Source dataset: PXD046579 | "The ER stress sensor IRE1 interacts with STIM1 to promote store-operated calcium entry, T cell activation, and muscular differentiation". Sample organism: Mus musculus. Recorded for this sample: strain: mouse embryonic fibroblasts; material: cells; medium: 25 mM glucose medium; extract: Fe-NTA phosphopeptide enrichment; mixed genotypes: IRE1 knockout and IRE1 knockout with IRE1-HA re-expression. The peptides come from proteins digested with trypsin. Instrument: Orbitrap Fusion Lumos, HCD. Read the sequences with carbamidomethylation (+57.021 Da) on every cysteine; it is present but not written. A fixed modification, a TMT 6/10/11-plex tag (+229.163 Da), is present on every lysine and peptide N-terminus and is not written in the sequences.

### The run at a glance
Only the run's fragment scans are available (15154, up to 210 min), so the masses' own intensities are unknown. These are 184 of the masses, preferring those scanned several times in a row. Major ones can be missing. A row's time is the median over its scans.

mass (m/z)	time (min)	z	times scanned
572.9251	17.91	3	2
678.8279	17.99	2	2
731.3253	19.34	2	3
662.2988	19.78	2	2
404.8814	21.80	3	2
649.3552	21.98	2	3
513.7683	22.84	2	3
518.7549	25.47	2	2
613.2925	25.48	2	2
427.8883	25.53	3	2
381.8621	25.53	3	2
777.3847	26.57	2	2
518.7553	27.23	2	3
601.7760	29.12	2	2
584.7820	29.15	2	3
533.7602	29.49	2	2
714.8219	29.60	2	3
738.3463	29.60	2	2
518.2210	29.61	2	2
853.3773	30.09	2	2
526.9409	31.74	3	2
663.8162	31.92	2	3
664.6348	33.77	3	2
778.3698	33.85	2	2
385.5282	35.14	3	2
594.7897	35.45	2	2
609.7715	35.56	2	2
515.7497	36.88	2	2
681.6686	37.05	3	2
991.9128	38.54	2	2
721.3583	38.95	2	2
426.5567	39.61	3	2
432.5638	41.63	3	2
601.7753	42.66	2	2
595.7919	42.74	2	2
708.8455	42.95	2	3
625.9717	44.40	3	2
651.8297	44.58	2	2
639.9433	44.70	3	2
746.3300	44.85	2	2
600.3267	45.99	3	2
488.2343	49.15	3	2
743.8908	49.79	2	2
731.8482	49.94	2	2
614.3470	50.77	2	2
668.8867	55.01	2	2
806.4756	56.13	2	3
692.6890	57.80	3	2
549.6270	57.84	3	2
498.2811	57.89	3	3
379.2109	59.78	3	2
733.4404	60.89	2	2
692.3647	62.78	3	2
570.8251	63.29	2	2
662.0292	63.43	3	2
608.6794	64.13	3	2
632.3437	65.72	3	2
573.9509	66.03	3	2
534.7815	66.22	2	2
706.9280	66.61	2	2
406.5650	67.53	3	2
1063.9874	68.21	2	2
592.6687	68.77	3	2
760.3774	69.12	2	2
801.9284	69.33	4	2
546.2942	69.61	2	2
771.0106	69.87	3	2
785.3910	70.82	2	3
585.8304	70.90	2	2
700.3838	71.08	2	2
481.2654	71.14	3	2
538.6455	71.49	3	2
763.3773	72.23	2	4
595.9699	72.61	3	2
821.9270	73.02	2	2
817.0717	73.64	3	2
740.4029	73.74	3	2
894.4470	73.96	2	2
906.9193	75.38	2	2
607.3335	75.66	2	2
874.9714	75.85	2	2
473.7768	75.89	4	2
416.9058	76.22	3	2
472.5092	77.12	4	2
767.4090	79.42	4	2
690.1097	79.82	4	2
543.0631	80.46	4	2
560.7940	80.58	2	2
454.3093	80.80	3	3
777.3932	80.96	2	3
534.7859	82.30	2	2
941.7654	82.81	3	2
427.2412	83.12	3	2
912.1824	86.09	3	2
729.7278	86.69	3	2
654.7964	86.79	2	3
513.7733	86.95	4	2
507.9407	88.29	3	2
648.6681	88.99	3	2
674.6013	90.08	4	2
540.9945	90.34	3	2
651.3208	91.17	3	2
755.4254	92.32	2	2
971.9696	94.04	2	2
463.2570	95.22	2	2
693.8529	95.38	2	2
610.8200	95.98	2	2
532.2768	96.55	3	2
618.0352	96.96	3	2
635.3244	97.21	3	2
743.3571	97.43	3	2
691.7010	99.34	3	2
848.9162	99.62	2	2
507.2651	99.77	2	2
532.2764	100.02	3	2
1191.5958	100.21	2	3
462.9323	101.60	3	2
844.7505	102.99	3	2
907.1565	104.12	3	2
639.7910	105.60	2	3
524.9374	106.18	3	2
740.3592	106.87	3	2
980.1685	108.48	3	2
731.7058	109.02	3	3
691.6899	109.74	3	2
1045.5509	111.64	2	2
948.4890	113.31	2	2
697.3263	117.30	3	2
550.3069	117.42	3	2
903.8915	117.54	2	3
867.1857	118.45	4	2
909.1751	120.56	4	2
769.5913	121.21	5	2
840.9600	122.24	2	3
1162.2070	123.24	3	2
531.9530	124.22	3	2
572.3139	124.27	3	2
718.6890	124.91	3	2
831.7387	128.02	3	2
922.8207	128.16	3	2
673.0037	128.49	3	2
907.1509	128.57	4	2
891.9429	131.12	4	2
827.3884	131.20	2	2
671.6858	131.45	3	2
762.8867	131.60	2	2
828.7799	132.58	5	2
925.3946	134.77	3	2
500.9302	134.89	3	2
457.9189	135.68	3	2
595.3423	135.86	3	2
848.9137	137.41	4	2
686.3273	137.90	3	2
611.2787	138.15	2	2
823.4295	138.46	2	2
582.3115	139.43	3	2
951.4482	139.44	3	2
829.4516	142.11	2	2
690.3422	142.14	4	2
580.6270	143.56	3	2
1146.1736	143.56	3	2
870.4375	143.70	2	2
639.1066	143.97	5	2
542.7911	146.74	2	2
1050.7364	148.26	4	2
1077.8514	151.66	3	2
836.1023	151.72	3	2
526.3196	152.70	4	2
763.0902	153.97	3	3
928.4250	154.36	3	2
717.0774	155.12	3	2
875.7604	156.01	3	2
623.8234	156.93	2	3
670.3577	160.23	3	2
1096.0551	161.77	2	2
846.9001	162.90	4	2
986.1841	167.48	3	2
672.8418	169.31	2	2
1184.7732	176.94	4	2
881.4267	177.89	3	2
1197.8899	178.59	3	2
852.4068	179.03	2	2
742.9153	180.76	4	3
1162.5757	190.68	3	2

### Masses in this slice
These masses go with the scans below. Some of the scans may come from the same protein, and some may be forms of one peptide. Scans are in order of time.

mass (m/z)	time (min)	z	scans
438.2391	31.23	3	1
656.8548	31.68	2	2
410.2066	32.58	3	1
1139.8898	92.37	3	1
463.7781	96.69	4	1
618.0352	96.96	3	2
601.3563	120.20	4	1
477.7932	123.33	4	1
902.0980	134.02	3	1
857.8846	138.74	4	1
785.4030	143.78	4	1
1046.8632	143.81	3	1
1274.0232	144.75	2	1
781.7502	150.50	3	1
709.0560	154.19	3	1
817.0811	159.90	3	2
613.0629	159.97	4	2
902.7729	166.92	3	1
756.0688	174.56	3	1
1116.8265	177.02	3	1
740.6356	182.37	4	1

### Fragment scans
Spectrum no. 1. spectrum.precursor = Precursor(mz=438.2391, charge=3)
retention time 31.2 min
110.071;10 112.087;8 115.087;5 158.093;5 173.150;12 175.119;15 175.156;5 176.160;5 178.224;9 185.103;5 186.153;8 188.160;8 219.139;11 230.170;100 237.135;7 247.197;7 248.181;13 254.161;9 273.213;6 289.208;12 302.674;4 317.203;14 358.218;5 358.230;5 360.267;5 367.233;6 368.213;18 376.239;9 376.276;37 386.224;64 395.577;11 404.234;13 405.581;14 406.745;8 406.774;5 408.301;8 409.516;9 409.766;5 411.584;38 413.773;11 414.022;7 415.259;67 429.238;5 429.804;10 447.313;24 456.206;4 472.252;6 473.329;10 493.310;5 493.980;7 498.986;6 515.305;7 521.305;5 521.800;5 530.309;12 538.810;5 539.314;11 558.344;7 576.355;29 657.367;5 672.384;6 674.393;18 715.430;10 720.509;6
Peak labels:
- y1, 376.276
- y2, 447.313
- y3, 576.355
- y5++, 415.259
- b1, 317.203
- y3-H2O, 558.344
- y4-NH3, 715.430
- y4-NH3++, 358.218
- y5-NH3++, 406.745
- b2-H3PO4, 386.224
- a1, 289.208
- a2, 456.206
- precursor-H3PO4+++, 405.581
- Imm-R-NH3, 112.087
- whole tag, 230.170
Plausible peptides:
1) SS[Phospho]PREAK (prob. 99%)

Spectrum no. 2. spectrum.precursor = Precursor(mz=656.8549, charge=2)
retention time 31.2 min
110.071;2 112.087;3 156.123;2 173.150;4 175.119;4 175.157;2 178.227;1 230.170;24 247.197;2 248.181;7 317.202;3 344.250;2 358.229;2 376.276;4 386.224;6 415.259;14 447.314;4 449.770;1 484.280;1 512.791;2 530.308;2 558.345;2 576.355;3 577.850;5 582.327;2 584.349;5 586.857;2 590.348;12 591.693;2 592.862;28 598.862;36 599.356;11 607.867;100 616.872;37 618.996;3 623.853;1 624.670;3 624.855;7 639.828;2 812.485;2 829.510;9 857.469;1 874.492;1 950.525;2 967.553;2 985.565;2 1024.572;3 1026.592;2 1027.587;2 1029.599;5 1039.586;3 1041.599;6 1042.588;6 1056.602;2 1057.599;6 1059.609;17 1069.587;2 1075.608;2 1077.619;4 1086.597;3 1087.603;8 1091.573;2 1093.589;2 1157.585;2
The same neutral mass as scan 1, in a different charge state and at about the same time. Shared peaks include that scan's b1, y1, y2, y3 and y5++.
Peak labels:
- y1, 376.276
- y2, 447.314
- y3, 576.355
- y5, 829.510
- y5++, 415.259
- b1, 317.202
- y3-H2O, 558.345
- y5-NH3, 812.485
- y6-H3PO4++, 449.770
- b2-H3PO4, 386.224
- precursor-H3PO4++, 607.867
- Imm-R-NH3, 112.087
- whole tag, 230.170
Plausible peptides:
1) SS[Phospho]PREAK (prob. 99%)

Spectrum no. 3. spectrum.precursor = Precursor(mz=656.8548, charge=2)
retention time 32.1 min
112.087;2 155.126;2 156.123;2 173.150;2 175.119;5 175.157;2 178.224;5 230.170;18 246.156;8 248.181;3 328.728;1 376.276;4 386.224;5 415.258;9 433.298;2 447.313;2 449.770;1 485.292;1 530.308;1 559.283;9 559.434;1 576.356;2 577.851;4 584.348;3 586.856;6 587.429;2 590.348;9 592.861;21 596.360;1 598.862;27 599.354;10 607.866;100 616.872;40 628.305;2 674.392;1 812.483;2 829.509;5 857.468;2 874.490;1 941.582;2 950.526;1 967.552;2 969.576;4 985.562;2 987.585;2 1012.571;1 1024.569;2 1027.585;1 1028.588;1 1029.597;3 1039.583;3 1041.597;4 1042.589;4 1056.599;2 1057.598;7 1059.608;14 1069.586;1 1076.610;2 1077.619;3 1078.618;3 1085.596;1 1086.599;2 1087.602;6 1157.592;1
Same precursor as scan 2. The peaks in common include that scan's y1, y2, y3, y5 and y5++.
Peak labels:
- y1, 376.276
- y2, 447.313
- y3, 576.356
- y5, 829.509
- y5++, 415.258
- y5-NH3, 812.483
- y6-H3PO4++, 449.770
- b2-H3PO4, 386.224
- precursor-H3PO4++, 607.866
- Imm-R-NH3, 112.087
- whole tag, 230.170
Plausible peptides:
1) SS[Phospho]PREAK (prob. 98%)

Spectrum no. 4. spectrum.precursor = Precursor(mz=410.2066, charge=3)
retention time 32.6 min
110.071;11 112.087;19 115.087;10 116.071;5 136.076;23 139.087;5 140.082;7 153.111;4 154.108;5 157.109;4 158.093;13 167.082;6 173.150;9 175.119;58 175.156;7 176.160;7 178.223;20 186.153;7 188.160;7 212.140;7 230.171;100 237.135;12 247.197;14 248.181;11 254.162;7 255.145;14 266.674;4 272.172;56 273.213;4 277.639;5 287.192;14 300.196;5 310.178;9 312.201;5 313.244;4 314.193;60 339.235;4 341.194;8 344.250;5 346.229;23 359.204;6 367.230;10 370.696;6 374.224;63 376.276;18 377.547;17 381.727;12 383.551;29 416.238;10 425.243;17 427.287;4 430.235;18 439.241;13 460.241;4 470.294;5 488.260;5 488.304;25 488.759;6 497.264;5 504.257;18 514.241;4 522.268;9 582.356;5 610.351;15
Peak labels:
- y1, 175.119
- y2, 272.172
- b1, 287.192
- b2, 374.224
- b4++, 314.193
- y1-H2O, 157.109
- y1-NH3, 158.093
- y2-H2O, 254.162
- y2-NH3, 255.145
- y3-H3PO4, 341.194
- y4-H3PO4, 504.257
- b4-NH3, 610.351
- b6-H3PO4++, 430.235
- a2, 346.229
- precursor-H3PO4+++, 377.547
- Imm-R-NH3, 112.087
- Imm-Y, 136.076
- whole tag, 230.171
Plausible peptides:
1) GSPRYS[Phospho]PR (prob. 99%)

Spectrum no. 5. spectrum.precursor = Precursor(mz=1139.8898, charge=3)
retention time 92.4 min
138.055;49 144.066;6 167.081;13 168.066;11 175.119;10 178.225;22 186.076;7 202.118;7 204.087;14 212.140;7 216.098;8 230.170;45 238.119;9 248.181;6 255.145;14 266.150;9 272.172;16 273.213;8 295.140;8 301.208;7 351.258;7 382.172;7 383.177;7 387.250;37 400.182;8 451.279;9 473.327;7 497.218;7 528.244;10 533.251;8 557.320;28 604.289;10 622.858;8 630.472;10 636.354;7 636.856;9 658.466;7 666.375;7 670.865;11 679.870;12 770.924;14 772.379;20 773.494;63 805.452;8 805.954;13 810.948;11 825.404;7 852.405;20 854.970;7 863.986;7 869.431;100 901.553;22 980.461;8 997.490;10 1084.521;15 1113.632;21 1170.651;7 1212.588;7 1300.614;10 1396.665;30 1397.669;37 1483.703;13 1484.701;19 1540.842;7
Peak labels:
- y1, 175.119
- y2, 272.172
- y4, 533.251
- y5, 604.289
- y7, 772.379
- y8, 869.431
- y9, 997.490
- y10, 1084.521
- y11, 1212.588
- y13, 1396.665
- y14, 1483.703
- b1, 301.208
- b2, 658.466
- b3, 773.494
- b3++, 387.250
- b4, 901.553
- b4++, 451.279
- b6, 1113.632
- b6++, 557.320
- b7, 1170.651
- b8++, 636.354
- b9++, 679.870
- y2-NH3, 255.145
- y8-NH3, 852.405
- y9-NH3, 980.461
- b9-H2O++, 670.865
- b11-H3PO4, 1540.842
- b11-H3PO4++, 770.924
- b13-H3PO4++, 854.970
- a1, 273.213
- a2, 630.472
- internal-QS, 216.098
- internal-PPA, 266.150
- internal-QSPS, 400.182
- internal-PPAAC, 497.218
- internal-PSQSQ, 528.244
- whole tag, 230.170
- b8++ isotope, 636.856
- y13 isotope, 1397.669
- y14 isotope, 1484.701
Plausible peptides:
1) AKDQPDGTSLS[Phospho]PAQSPSQSQPPAACTPR (prob. 70%)
2) AKDQPDGTS[Phospho]LSPAQSPSQSQPPAACTPR (prob. 25%)

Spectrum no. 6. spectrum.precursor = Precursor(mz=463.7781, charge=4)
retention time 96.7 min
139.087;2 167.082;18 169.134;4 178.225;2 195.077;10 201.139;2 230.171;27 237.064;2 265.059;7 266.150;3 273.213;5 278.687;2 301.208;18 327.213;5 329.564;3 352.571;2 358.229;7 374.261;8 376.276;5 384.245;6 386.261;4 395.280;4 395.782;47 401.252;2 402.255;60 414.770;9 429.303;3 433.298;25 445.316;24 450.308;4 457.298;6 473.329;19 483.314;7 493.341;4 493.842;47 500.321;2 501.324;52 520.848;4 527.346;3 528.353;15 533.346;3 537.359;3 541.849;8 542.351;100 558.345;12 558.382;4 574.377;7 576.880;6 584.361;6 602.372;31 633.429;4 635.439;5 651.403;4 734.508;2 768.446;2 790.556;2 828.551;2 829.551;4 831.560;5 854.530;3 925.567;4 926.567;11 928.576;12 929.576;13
Peak labels:
- y1, 376.276
- y2, 433.298
- y3, 790.556
- y3++, 395.782
- y4++, 445.316
- y5++, 493.842
- y5+++, 329.564
- b1, 301.208
- b2, 402.255
- b3, 501.324
- b4, 602.372
- y6-H3PO4++, 528.353
- y7-H3PO4++, 576.880
- b2-H2O, 384.245
- b3-H2O, 483.314
- b4-H2O, 584.361
- b6-H3PO4, 768.446
- a1, 273.213
- a2, 374.261
- a3, 473.329
- a4, 574.377
- internal-PS[Phospho]-CO, 237.064
- internal-PS[Phospho], 265.059
- whole tag, 230.171
Plausible peptides:
1) ATVTPS[Phospho]PVKGK (prob. 99%)

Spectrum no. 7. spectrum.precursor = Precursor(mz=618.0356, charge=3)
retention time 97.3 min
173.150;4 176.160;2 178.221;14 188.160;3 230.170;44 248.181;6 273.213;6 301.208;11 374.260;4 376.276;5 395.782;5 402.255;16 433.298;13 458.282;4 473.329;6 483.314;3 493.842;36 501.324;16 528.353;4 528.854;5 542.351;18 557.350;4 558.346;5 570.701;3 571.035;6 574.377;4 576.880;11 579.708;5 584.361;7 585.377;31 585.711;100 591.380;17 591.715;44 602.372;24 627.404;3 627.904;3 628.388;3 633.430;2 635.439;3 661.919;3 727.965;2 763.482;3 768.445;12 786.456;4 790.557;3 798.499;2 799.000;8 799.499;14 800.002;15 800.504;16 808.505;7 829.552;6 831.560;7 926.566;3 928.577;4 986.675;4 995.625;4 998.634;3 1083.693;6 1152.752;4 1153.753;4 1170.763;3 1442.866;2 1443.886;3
Same neutral mass as scan 6, at another charge. Shared peaks include that scan's b2, b3, b4, y1, y2, y3, y3++ and y5++.
Peak labels:
- y1, 376.276
- y2, 433.298
- y3, 790.557
- y3++, 395.782
- y5, 986.675
- y5++, 493.842
- b1, 301.208
- b2, 402.255
- b3, 501.324
- b4, 602.372
- y6-H3PO4++, 528.353
- y7-H3PO4, 1152.752
- y7-H3PO4++, 576.880
- y8-H3PO4++, 627.404
- b3-H2O, 483.314
- b4-H2O, 584.361
- b6-H3PO4, 768.445
- a1, 273.213
- a2, 374.260
- a3, 473.329
- a4, 574.377
- precursor-H3PO4+++, 585.377
- whole tag, 230.170
- y6-H3PO4++ isotope, 528.854
- y8-H3PO4++ isotope, 627.904
- y7-H3PO4 isotope, 1153.753
Plausible peptides:
1) ATVTPS[Phospho]PVKGK (prob. 99%)

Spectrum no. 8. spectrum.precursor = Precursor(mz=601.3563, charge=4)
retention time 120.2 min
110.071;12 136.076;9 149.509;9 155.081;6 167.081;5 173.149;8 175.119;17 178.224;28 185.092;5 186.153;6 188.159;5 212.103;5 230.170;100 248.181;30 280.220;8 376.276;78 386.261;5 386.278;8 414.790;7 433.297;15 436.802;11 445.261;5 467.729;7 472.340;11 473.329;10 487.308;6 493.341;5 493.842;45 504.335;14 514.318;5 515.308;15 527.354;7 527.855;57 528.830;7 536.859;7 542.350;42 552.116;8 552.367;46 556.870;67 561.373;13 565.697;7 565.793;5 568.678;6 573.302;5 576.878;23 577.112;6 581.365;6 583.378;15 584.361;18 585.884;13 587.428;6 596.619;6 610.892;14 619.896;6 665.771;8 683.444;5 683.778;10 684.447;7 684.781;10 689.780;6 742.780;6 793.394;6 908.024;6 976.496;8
Relative to scan 7, this peptide measures about 550.31 Da heavier. Recurring here: that scan's y1, y2 and y5++.
Peak labels:
- y1, 376.276
- y2, 433.297
- y5++, 493.842
- b3++, 386.278
- b4++, 436.802
- y7-H3PO4++, 576.878
- b6-H3PO4++, 527.855
- whole tag, 230.170
Plausible peptides:
1) LKATVT[Phospho]PS[Phospho]PVKGK (prob. 98%)

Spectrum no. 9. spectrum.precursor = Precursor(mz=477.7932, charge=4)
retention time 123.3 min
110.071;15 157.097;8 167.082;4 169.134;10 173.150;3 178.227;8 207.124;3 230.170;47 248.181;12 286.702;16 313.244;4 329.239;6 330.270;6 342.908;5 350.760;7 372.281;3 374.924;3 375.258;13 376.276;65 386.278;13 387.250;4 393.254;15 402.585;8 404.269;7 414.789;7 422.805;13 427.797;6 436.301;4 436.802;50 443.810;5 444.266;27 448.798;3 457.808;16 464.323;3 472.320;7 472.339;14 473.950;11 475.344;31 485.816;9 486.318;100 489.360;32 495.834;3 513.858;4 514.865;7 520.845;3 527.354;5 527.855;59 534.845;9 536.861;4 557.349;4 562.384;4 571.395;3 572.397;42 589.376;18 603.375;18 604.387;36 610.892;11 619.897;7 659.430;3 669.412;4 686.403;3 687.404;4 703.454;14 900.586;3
Relative to scan 8, this peptide measures about 494.25 Da lighter. Recurring here: scan 8's b3++, b4++ and y1.
Peak labels:
- y1, 376.276
- y2, 475.344
- y3, 572.397
- y3++, 286.702
- y4, 659.430
- b2++, 350.760
- b3++, 386.278
- b4++, 436.802
- b4-H2O++, 427.797
- b6-H3PO4++, 527.855
- b8-H3PO4++, 619.897
- whole tag, 230.170
Plausible peptides:
1) LKATVT[Phospho]PSPVK (prob. 75%)
2) LKAT[Phospho]VTPSPVK (prob. 20%)

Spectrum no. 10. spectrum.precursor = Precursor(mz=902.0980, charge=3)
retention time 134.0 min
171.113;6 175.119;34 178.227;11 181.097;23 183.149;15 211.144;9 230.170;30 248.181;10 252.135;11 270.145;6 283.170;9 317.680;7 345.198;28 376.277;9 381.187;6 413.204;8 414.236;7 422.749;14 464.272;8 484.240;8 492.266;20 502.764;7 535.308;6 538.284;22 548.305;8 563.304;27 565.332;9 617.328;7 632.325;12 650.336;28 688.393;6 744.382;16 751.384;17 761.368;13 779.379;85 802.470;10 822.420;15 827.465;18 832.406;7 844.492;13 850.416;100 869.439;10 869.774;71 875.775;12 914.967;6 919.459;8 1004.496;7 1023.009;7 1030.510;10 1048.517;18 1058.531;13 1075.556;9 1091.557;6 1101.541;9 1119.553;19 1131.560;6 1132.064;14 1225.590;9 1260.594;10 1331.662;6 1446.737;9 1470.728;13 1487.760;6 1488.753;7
Peak labels:
- y1, 175.119
- y4, 565.332
- y4++, 283.170
- b1, 345.198
- b2, 492.266
- b3, 563.304
- b4, 650.336
- b5, 779.379
- b6, 850.416
- b8, 1048.517
- b9, 1119.553
- y4-NH3, 548.305
- y5-H3PO4++, 317.680
- y7-H3PO4, 844.492
- y7-H3PO4++, 422.749
- y8-H3PO4++, 502.764
- y9-H3PO4, 1075.556
- y9-H3PO4++, 538.284
- y13-H3PO4, 1487.760
- y13-H3PO4++, 744.382
- y21-H3PO4++, 1131.560
- b4-H2O, 632.325
- b5-H2O, 761.368
- b6-H2O, 832.406
- b8-H2O, 1030.510
- b9-H2O, 1101.541
- a2, 464.272
- a3, 535.308
- a5, 751.384
- a6, 822.420
- a9, 1091.557
- precursor-H3PO4+++, 869.439
- internal-PL-CO, 183.149
- internal-PL, 211.144
- internal-APT-H2O, 252.135
- internal-APT, 270.145
- internal-PLSD, 413.204
- internal-PLSDA, 484.240
- whole tag, 230.170
- y21-H3PO4++ isotope, 1132.064
- y13-H3PO4 isotope, 1488.753
Plausible peptides:
1) DFASEAPTAPLSDACPLS[Phospho]PHRR (prob. 99%)

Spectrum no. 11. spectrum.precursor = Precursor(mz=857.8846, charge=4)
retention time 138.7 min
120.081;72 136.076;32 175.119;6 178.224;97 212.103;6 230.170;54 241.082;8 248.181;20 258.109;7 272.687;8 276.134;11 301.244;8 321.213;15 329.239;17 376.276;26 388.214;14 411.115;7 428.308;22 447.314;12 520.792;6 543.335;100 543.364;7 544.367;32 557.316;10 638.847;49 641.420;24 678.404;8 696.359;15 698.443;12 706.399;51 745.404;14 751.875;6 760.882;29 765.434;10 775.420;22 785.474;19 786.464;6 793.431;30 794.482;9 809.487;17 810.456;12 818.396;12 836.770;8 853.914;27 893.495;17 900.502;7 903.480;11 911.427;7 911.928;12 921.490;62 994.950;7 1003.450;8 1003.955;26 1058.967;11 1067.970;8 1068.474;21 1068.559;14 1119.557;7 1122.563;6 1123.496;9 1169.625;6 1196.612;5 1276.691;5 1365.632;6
Peak labels:
- y1, 376.276
- y2, 447.314
- y3, 544.367
- y3++, 272.687
- y4, 641.420
- y4++, 321.213
- y5, 698.443
- y6, 785.474
- y7, 900.502
- y9++, 557.316
- y10, 1276.691
- y10++, 638.847
- y11++, 696.359
- y12++, 760.882
- y13++, 818.396
- y14++, 853.914
- y15++, 911.427
- b1, 329.239
- b2, 428.308
- b3, 543.335
- b4, 706.399
- b5, 793.431
- b6, 921.490
- b7, 1068.559
- b8, 1196.612
- y12-H2O++, 751.875
- y17-H3PO4++, 1003.450
- y18-H3PO4++, 1067.970
- b5-H2O, 775.420
- b6-H2O, 903.480
- a1, 301.244
- a4, 678.404
- a5, 765.434
- a6, 893.495
- internal-QE, 258.109
- internal-QF, 276.134
- Imm-F, 120.081
- Imm-Y, 136.076
- whole tag, 230.170
- y15++ isotope, 911.928
Plausible peptides:
1) VVDYSQFQES[Phospho]DDADEDYGRDSGPPAK (prob. 99%)

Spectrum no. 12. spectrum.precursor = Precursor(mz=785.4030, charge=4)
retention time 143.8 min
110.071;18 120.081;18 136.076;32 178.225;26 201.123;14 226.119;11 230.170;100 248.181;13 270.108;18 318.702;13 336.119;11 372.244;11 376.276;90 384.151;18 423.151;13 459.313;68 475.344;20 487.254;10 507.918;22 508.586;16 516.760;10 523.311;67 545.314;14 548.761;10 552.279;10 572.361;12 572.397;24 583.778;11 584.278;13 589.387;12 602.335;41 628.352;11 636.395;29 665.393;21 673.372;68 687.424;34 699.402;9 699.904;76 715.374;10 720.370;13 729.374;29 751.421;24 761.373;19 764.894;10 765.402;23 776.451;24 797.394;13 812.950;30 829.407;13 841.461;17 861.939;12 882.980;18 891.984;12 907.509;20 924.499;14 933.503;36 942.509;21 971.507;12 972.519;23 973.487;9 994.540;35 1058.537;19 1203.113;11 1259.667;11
Peak labels:
- y1, 376.276
- y2, 523.311
- y3, 636.395
- y3++, 318.702
- y4, 751.421
- y6, 971.507
- y7, 1058.537
- b2, 372.244
- b4, 602.335
- b5, 673.372
- b8, 972.519
- b9++, 665.393
- b12++, 861.939
- y2-CH4SO, 459.313
- y3-CH4SO, 572.397
- y4-CH4SO, 687.424
- y6-CH4SO, 907.509
- y7-CH4SO, 994.540
- b10-H3PO4++, 699.904
- b12-H3PO4++, 812.950
- b13-H3PO4++, 841.461
- b14-H3PO4++, 891.984
- b15-H3PO4++, 942.509
- b20-H3PO4++, 1203.113
- b21-H3PO4++, 1259.667
- internal-TV, 201.123
- internal-GYD, 336.119
- internal-SGYD, 423.151
- Imm-Y, 136.076
- whole tag, 230.170
Plausible peptides:
1) AATEALGEKS[Phospho]PEGTTVSGYDIM[Oxidation]K (prob. 99%)

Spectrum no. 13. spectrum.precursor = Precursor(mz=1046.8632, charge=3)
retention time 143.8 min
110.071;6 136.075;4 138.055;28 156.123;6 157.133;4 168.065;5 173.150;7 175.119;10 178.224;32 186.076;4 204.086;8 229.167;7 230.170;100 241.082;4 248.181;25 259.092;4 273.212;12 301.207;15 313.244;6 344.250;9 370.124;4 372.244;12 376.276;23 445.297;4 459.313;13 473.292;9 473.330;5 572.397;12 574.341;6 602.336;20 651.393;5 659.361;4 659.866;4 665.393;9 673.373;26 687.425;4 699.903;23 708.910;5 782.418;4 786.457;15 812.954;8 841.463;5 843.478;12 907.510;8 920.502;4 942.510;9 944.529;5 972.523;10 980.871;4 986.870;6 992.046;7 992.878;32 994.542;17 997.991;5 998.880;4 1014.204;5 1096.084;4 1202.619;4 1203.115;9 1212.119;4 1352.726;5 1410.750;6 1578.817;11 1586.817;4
Same neutral mass as scan 12, in a different charge state and at about the same time. Recurring here: scan 12's b2, b4, b5, b8, b9++ and y1.
Peak labels:
- y1, 376.276
- b1, 301.207
- b2, 372.244
- b3, 473.292
- b4, 602.336
- b5, 673.373
- b6, 786.457
- b7, 843.478
- b8, 972.523
- b9++, 665.393
- y2-CH4SO, 459.313
- y3-CH4SO, 572.397
- y4-CH4SO, 687.425
- y6-CH4SO, 907.510
- y7-CH4SO, 994.542
- y11-CH4SO, 1352.726
- y13-CH4SO, 1578.817
- b10-H3PO4++, 699.903
- b12-H3PO4++, 812.954
- b13-H3PO4++, 841.463
- b15-H3PO4++, 942.510
- b16-H3PO4++, 992.046
- b20-H3PO4++, 1203.115
- a1, 273.212
- a2, 344.250
- a3, 445.297
- a4, 574.341
- a8, 944.529
- precursor-H3PO4+++, 1014.204
- Imm-Y, 136.075
- whole tag, 230.170
Plausible peptides:
1) AATEALGEKS[Phospho]PEGTTVSGYDIM[Oxidation]K (prob. 99%)

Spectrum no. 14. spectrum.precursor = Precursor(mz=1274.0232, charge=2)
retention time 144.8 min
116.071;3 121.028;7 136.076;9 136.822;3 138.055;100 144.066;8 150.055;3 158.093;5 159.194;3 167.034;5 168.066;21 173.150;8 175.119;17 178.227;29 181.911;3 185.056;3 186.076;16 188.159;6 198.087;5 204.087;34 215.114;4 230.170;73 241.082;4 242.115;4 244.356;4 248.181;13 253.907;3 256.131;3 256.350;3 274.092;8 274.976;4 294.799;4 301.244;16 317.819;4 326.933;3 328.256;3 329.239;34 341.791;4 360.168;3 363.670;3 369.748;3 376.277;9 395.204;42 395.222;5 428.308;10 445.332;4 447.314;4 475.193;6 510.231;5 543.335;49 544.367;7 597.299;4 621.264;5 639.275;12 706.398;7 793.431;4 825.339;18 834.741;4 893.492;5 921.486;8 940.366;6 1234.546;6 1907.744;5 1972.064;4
Against scan 11, this peptide measures about 881.48 Da lighter. Shared peaks include that scan's b1, b2, b3, b4, b5 and b6. Moved by the same mass: that scan's y10 to 395.204 (y3 here).
Peak labels:
- y1, 175.119
- y3, 395.204
- y4, 510.231
- y5, 639.275
- y7, 825.339
- y8, 940.366
- b1, 329.239
- b2, 428.308
- b3, 543.335
- b4, 706.398
- b5, 793.431
- b6, 921.486
- y1-NH3, 158.093
- y2-NH3, 215.114
- y5-H2O, 621.264
- a1, 301.244
- a6, 893.492
- Imm-Y, 136.076
- whole tag, 230.170
Plausible peptides:
1) VVDYSQFQES[Phospho]DDADEDYGR (prob. 99%)

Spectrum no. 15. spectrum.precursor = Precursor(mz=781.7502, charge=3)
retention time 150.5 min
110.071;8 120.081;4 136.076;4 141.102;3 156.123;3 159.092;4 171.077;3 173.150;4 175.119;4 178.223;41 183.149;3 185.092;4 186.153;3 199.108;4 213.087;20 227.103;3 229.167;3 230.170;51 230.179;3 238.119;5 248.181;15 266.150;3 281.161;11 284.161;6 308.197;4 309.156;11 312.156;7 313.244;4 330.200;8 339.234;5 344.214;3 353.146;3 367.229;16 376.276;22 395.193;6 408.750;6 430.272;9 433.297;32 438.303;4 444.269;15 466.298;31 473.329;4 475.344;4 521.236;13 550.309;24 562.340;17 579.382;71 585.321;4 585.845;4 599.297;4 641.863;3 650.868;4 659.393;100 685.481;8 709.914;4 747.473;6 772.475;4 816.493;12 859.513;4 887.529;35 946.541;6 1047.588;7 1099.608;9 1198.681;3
Peak labels:
- y1, 376.276
- y2, 433.297
- y3, 562.340
- y4, 659.393
- y4++, 330.200
- y5, 772.475
- y6, 859.513
- y7, 946.541
- y8, 1047.588
- b1, 367.229
- b2, 466.298
- b3, 579.382
- b5, 747.473
- b9++, 599.297
- b6-H3PO4, 816.493
- b6-H3PO4++, 408.750
- b7-H3PO4, 887.529
- b7-H3PO4++, 444.269
- b9-H3PO4, 1099.608
- b9-H3PO4++, 550.309
- b10-H3PO4, 1198.681
- a1, 339.234
- a2, 438.303
- internal-PD-CO, 185.092
- internal-PE-CO, 199.108
- internal-PD, 213.087
- internal-PE, 227.103
- internal-PDV, 312.156
- Imm-H, 110.071
- whole tag, 230.170
Plausible peptides:
1) HVLPAS[Phospho]APDVTSSLPEGK (prob. 99%)

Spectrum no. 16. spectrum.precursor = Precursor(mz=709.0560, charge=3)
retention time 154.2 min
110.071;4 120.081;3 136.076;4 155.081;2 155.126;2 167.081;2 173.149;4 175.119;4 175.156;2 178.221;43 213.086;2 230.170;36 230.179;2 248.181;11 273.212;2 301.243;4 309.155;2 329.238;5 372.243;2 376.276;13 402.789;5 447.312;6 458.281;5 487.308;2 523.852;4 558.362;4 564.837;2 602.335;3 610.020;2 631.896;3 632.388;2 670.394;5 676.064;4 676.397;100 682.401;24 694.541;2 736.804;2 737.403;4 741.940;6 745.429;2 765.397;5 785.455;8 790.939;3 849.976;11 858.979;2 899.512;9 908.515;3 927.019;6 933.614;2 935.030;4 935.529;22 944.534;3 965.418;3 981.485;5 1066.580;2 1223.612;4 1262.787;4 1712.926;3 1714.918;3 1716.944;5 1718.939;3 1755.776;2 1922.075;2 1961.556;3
Peak labels:
- y1, 376.276
- y2, 447.312
- y3++, 402.789
- y4, 933.614
- y5++, 523.852
- b1, 329.238
- b2, 458.281
- b4, 602.335
- b5, 765.397
- y6-H3PO4++, 558.362
- y7-H3PO4, 1262.787
- y7-H3PO4++, 631.896
- y9-H3PO4++, 741.940
- y10-H3PO4++, 785.455
- y11-H3PO4++, 849.976
- b7-H3PO4, 981.485
- b9-H3PO4, 1223.612
- a1, 301.243
- a5, 737.403
- precursor-H3PO4+++, 676.397
- internal-EK, 487.308
- Imm-F, 120.081
- Imm-Y, 136.076
- whole tag, 230.170
Plausible peptides:
1) VESGYFS[Phospho]LEKAK (prob. 99%)

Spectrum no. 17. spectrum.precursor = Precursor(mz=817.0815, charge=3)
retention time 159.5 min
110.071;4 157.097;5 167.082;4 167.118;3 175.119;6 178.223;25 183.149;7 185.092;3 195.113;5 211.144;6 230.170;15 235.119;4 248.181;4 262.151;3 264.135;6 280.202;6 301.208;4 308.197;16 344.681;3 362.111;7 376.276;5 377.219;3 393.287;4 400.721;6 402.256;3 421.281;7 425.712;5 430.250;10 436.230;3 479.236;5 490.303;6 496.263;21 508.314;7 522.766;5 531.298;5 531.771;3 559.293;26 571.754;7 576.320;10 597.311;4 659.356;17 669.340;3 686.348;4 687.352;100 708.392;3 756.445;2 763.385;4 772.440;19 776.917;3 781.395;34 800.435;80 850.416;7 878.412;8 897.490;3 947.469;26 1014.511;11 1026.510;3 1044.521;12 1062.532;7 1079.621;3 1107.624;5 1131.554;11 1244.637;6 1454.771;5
Peak labels:
- y1, 175.119
- y2, 262.151
- y4, 496.263
- y5, 597.311
- y7, 781.395
- y10++, 571.754
- b1, 301.208
- b2, 430.250
- b3, 559.293
- b4, 687.352
- b5, 800.435
- b6, 897.490
- b8, 1107.624
- y4-NH3, 479.236
- y7-H2O, 763.385
- y8-H3PO4, 850.416
- y8-H3PO4++, 425.712
- y9-H3PO4, 947.469
- y10-H3PO4, 1044.521
- y10-H3PO4++, 522.766
- y11-H3PO4, 1131.554
- y12-H3PO4, 1244.637
- y14-H3PO4, 1454.771
- b4-H2O, 669.340
- a2, 402.256
- a3, 531.298
- a4, 659.356
- a5, 772.440
- internal-SP-CO, 157.097
- internal-SP-H2O, 167.082
- internal-PP-CO, 167.118
- internal-LP-CO, 183.149
- internal-SP, 185.092
- internal-PP, 195.113
- internal-LP, 211.144
- internal-PH, 235.119
- internal-LPP, 308.197
- internal-PPS[Phospho], 362.111
- internal-LPPL, 421.281
- internal-PPLLS, 508.314
- Imm-H, 110.071
- whole tag, 230.170
Plausible peptides:
1) AEEQLPPLLSPPS[Phospho]PSTPHSR (prob. 98%)

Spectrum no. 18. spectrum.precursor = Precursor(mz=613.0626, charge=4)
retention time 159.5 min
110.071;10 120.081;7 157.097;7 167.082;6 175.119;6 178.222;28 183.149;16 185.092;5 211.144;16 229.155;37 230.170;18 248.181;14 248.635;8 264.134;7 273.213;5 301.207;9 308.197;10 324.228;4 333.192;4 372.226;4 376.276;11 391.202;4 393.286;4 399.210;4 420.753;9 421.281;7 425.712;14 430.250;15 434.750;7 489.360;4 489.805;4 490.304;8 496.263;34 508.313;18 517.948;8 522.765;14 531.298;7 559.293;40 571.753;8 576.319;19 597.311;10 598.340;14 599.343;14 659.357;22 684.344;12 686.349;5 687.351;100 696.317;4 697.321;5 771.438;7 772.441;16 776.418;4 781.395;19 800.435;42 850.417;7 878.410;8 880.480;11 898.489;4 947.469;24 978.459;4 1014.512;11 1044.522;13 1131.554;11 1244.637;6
Same neutral mass as scan 17, in a different charge state and at about the same time. Recurring here: that scan's b3, b4, b5, y1, y4, y5, y7 and y10++.
Peak labels:
- y1, 175.119
- y3, 399.210
- y4, 496.263
- y4++, 248.635
- y5, 597.311
- y6, 684.344
- y7, 781.395
- y7++, 391.202
- y10++, 571.753
- b1, 301.207
- b2, 430.250
- b3, 559.293
- b4, 687.351
- b5, 800.435
- y8-H3PO4, 850.417
- y8-H3PO4++, 425.712
- y9-H3PO4, 947.469
- y10-H3PO4, 1044.522
- y10-H3PO4++, 522.765
- y11-H3PO4, 1131.554
- y12-H3PO4, 1244.637
- y15-H3PO4++, 776.418
- a1, 273.213
- a3, 531.298
- a4, 659.357
- a5, 772.441
- internal-SP-CO, 157.097
- internal-SP-H2O, 167.082
- internal-LP-CO, 183.149
- internal-SP, 185.092
- internal-LP, 211.144
- internal-LPP, 308.197
- internal-PLL, 324.228
- internal-LPPL, 421.281
- internal-PPLLS, 508.313
- Imm-H, 110.071
- whole tag, 230.170
Plausible peptides:
1) AEEQLPPLLSPPS[Phospho]PSTPHSR (prob. 99%)

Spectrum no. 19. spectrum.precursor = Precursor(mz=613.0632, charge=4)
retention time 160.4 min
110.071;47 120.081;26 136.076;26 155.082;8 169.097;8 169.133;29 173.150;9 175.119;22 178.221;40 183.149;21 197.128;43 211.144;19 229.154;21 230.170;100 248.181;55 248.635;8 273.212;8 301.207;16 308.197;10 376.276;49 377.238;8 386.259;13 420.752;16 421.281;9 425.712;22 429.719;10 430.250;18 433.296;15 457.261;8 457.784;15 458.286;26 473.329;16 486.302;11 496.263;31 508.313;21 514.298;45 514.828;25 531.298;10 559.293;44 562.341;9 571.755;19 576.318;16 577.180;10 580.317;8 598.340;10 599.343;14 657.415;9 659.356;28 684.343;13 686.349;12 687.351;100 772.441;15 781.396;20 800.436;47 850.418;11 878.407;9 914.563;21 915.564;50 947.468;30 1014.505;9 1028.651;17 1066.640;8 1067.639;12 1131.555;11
Same neutral mass as scan 17, in a different charge state. Recurring here: that scan's b2, b3, b4, b5, y1, y4, y7 and y10++.
Peak labels:
- y1, 175.119
- y4, 496.263
- y4++, 248.635
- y6, 684.343
- y7, 781.396
- y10++, 571.755
- b1, 301.207
- b2, 430.250
- b3, 559.293
- b4, 687.351
- b5, 800.436
- y8-H3PO4, 850.418
- y8-H3PO4++, 425.712
- y9-H3PO4, 947.468
- y11-H3PO4, 1131.555
- a1, 273.212
- a3, 531.298
- a4, 659.356
- a5, 772.441
- internal-LPP, 308.197
- internal-LPPL, 421.281
- internal-PPLLS, 508.313
- Imm-H, 110.071
- whole tag, 230.170
Plausible peptides:
1) AEEQLPPLLSPPS[Phospho]PSTPHSR (prob. 99%)

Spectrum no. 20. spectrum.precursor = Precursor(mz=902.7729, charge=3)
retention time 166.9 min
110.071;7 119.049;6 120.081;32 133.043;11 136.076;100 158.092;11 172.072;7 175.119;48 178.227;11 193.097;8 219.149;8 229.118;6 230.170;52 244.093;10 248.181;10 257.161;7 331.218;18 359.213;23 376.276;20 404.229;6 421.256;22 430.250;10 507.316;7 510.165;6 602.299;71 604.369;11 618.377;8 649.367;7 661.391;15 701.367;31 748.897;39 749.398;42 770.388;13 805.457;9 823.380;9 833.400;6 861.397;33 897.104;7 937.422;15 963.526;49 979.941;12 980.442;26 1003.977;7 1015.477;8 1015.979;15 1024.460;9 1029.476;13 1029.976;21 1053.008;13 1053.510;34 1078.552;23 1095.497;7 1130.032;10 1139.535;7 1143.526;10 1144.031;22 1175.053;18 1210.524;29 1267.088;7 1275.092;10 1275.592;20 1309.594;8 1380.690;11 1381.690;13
Peak labels:
- y1, 175.119
- y3, 421.256
- y5, 649.367
- y7, 805.457
- y9, 963.526
- y10, 1078.552
- y13++, 748.897
- y18++, 1053.008
- b1, 359.213
- b2, 430.250
- b4, 602.299
- b5, 701.367
- b6, 861.397
- b7, 1024.460
- b8, 1095.497
- b9, 1210.524
- b10, 1309.594
- b16++, 979.941
- b17++, 1029.476
- b19++, 1143.526
- y1-NH3, 158.092
- y2-NH3, 257.161
- y3-NH3, 404.229
- y12-NH3, 1380.690
- y20-H2O++, 1130.032
- a1, 331.218
- a6, 833.400
- precursor-NH3+++, 897.104
- internal-VE, 229.118
- internal-AGD, 244.093
- internal-CYAD, 510.165
- Imm-F, 120.081
- Imm-C(cam), 133.043
- Imm-Y, 136.076
- whole tag, 230.170
- y13++ isotope, 749.398
- b16++ isotope, 980.442
- b17++ isotope, 1029.976
- b19++ isotope, 1144.031
- y12-NH3 isotope, 1381.690
Plausible peptides:
1) EAGDVCYADVYRDGTGVVEFVR (prob. 99%)

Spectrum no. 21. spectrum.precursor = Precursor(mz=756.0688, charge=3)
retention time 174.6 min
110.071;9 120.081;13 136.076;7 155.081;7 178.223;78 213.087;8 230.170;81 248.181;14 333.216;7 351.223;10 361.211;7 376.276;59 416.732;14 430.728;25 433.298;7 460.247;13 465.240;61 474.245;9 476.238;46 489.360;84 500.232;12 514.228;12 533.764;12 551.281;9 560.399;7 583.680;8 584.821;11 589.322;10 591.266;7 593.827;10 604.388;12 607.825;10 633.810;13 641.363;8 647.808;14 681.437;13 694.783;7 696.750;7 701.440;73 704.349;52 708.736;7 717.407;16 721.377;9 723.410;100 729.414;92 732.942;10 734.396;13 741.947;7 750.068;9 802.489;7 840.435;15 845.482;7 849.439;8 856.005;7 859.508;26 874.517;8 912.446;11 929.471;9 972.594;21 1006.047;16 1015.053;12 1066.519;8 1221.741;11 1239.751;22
Peak labels:
- y1, 376.276
- y2, 489.360
- y3, 604.388
- y4, 701.440
- y4++, 351.223
- y5, 802.489
- y6, 859.508
- y7, 972.594
- y10, 1239.751
- b1, 361.211
- b2, 476.238
- b3, 589.322
- b4, 704.349
- b5++, 430.728
- b6++, 514.228
- b8++, 591.266
- b9++, 647.808
- y10-H2O, 1221.741
- y12-H3PO4++, 732.942
- b6-H3PO4, 929.471
- b6-H3PO4++, 465.240
- b12-H3PO4++, 734.396
- b14-H3PO4++, 840.435
- a1, 333.216
- precursor-H3PO4+++, 723.410
- precursor-H2O+++, 750.068
- internal-PG, 155.081
- internal-PD, 213.087
- whole tag, 230.170
Plausible peptides:
1) MDIDRS[Phospho]PGLLGTPDLK (prob. 99%)

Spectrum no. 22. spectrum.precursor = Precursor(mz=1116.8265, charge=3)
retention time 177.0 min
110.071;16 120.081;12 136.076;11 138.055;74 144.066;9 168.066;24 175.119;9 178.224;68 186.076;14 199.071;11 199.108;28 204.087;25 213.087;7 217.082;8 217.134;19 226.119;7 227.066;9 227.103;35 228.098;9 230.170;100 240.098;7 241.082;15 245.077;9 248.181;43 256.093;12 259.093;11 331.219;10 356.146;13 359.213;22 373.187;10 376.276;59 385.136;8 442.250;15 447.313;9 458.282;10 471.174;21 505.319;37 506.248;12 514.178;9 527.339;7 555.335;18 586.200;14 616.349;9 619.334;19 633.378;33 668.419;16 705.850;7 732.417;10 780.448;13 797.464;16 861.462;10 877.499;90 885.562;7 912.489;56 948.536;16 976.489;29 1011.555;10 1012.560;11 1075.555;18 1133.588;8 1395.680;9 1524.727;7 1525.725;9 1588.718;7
Peak labels:
- y1, 376.276
- y2, 505.319
- y3, 633.378
- y4, 780.448
- y5, 877.499
- y6, 948.536
- b1, 359.213
- b2, 506.248
- b3, 619.334
- b4, 732.417
- b5, 861.462
- b6, 976.489
- b7, 1075.555
- y3-NH3, 616.349
- b2-CH4SO, 442.250
- b3-CH4SO, 555.335
- b4-CH4SO, 668.419
- b5-CH4SO, 797.464
- b6-CH4SO, 912.489
- b7-CH4SO, 1011.555
- b12-H3PO4, 1588.718
- a1, 331.219
- internal-EEP, 356.146
- internal-PFQ, 373.187
- internal-PEED, 471.174
- internal-PEEDD, 586.200
- Imm-F, 120.081
- whole tag, 230.170
- b7-CH4SO isotope, 1012.560
Plausible peptides:
1) EM[Oxidation]LLEDVGS[Phospho]EEEPEEDDEAPFQEK (prob. 99%)

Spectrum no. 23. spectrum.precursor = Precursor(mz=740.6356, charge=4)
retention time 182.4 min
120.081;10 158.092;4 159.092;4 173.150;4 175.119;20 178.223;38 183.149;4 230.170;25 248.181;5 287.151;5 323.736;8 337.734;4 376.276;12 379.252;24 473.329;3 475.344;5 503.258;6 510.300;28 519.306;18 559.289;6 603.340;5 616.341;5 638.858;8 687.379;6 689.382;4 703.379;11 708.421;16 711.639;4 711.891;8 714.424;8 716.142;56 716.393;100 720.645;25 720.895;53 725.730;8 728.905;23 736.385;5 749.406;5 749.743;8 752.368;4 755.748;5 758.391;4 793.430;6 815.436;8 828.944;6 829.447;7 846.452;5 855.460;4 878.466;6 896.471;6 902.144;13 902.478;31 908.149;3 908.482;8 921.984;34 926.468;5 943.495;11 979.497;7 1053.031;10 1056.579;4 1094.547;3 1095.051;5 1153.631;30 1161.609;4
Peak labels:
- y1, 175.119
- y4, 503.258
- y5, 616.341
- y6, 687.379
- y7, 815.436
- y8, 943.495
- y9, 1056.579
- y10, 1153.631
- y12++, 728.905
- y13++, 793.430
- y14++, 828.944
- y15++, 921.984
- y16++, 979.497
- y17++, 1053.031
- b2++, 337.734
- b5++, 559.289
- b8++, 752.368
- b14+++, 758.391
- y1-NH3, 158.092
- y8-NH3, 926.468
- y18-H3PO4++, 1094.547
- b3-H3PO4++, 379.252
- b5-H3PO4++, 510.300
- b6-H3PO4++, 603.340
- b7-H3PO4++, 638.858
- b8-H3PO4++, 703.379
- precursor-H3PO4++++, 716.142
- precursor-NH3++++, 736.385
- Imm-F, 120.081
- Imm-W, 159.092
- whole tag, 230.170
- precursor-H3PO4++++ isotope, 716.393
- y14++ isotope, 829.447
- y18-H3PO4++ isotope, 1095.051
Plausible peptides:
1) SKT[Phospho]FDWAEFRPIQQALAQER (prob. 60%)
2) S[Phospho]KTFDWAEFRPIQQALAQER (prob. 40%)

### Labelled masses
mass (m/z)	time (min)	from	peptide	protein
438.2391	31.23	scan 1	SS[Phospho]PREAK	Nucks1
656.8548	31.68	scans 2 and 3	SS[Phospho]PREAK	Nucks1
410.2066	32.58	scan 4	GSPRYS[Phospho]PR	Srsf1
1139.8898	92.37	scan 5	AKDQPDGTSLS[Phospho]PAQSPSQSQPPAACTPR (site uncertain)	Mprip
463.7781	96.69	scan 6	ATVTPS[Phospho]PVKGK	Nucks1
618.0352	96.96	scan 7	ATVTPS[Phospho]PVKGK	Nucks1
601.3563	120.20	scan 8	LKATVT[Phospho]PS[Phospho]PVKGK	Nucks1
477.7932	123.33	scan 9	LKATVT[Phospho]PSPVK (site uncertain)	Nucks1
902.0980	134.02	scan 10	DFASEAPTAPLSDACPLS[Phospho]PHRR	Mprip
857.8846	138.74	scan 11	VVDYSQFQES[Phospho]DDADEDYGRDSGPPAK	Nucks1
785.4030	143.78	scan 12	AATEALGEKS[Phospho]PEGTTVSGYDIM[Oxidation]K	Mprip
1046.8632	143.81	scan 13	AATEALGEKS[Phospho]PEGTTVSGYDIM[Oxidation]K	Mprip
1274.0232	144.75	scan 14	VVDYSQFQES[Phospho]DDADEDYGR	Nucks1
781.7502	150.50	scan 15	HVLPAS[Phospho]APDVTSSLPEGK	Mprip
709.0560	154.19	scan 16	VESGYFS[Phospho]LEKAK	Mprip
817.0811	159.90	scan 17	AEEQLPPLLSPPS[Phospho]PSTPHSR	Mprip
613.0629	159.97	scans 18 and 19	AEEQLPPLLSPPS[Phospho]PSTPHSR	Mprip
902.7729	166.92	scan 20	EAGDVCYADVYRDGTGVVEFVR	Srsf1
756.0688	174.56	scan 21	MDIDRS[Phospho]PGLLGTPDLK	Mprip
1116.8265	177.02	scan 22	EM[Oxidation]LLEDVGS[Phospho]EEEPEEDDEAPFQEK	Nucks1
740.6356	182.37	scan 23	SKT[Phospho]FDWAEFRPIQQALAQER (site uncertain)	Mprip

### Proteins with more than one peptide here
- Scans 1, 2, 3, 6, 7, 8, 9, 11, 14 and 22: 7 peptides of Nuclear ubiquitous casein and cyclin-dependent kinase substrate 1 (Nucks1, Q80XU3). These scans cover residues 10-35, 39-45, 105-128 and 174-186 of its 234 residues.
- Scans 4 and 20: 2 peptides of Serine/arginine-rich splicing factor 1 (Srsf1, Q6PDM2). These scans cover residues 143-164 and 233-240 of its 248 residues.
- Scans 5, 10, 12, 13, 15, 16, 17, 18, 19, 21 and 23: 8 peptides of Myosin phosphatase Rho-interacting protein (Mprip, P97434). These scans cover residues 211-238, 264-275, 280-299, 347-368, 480-497, 538-557, 612-627 and 967-989 of its 1024 residues.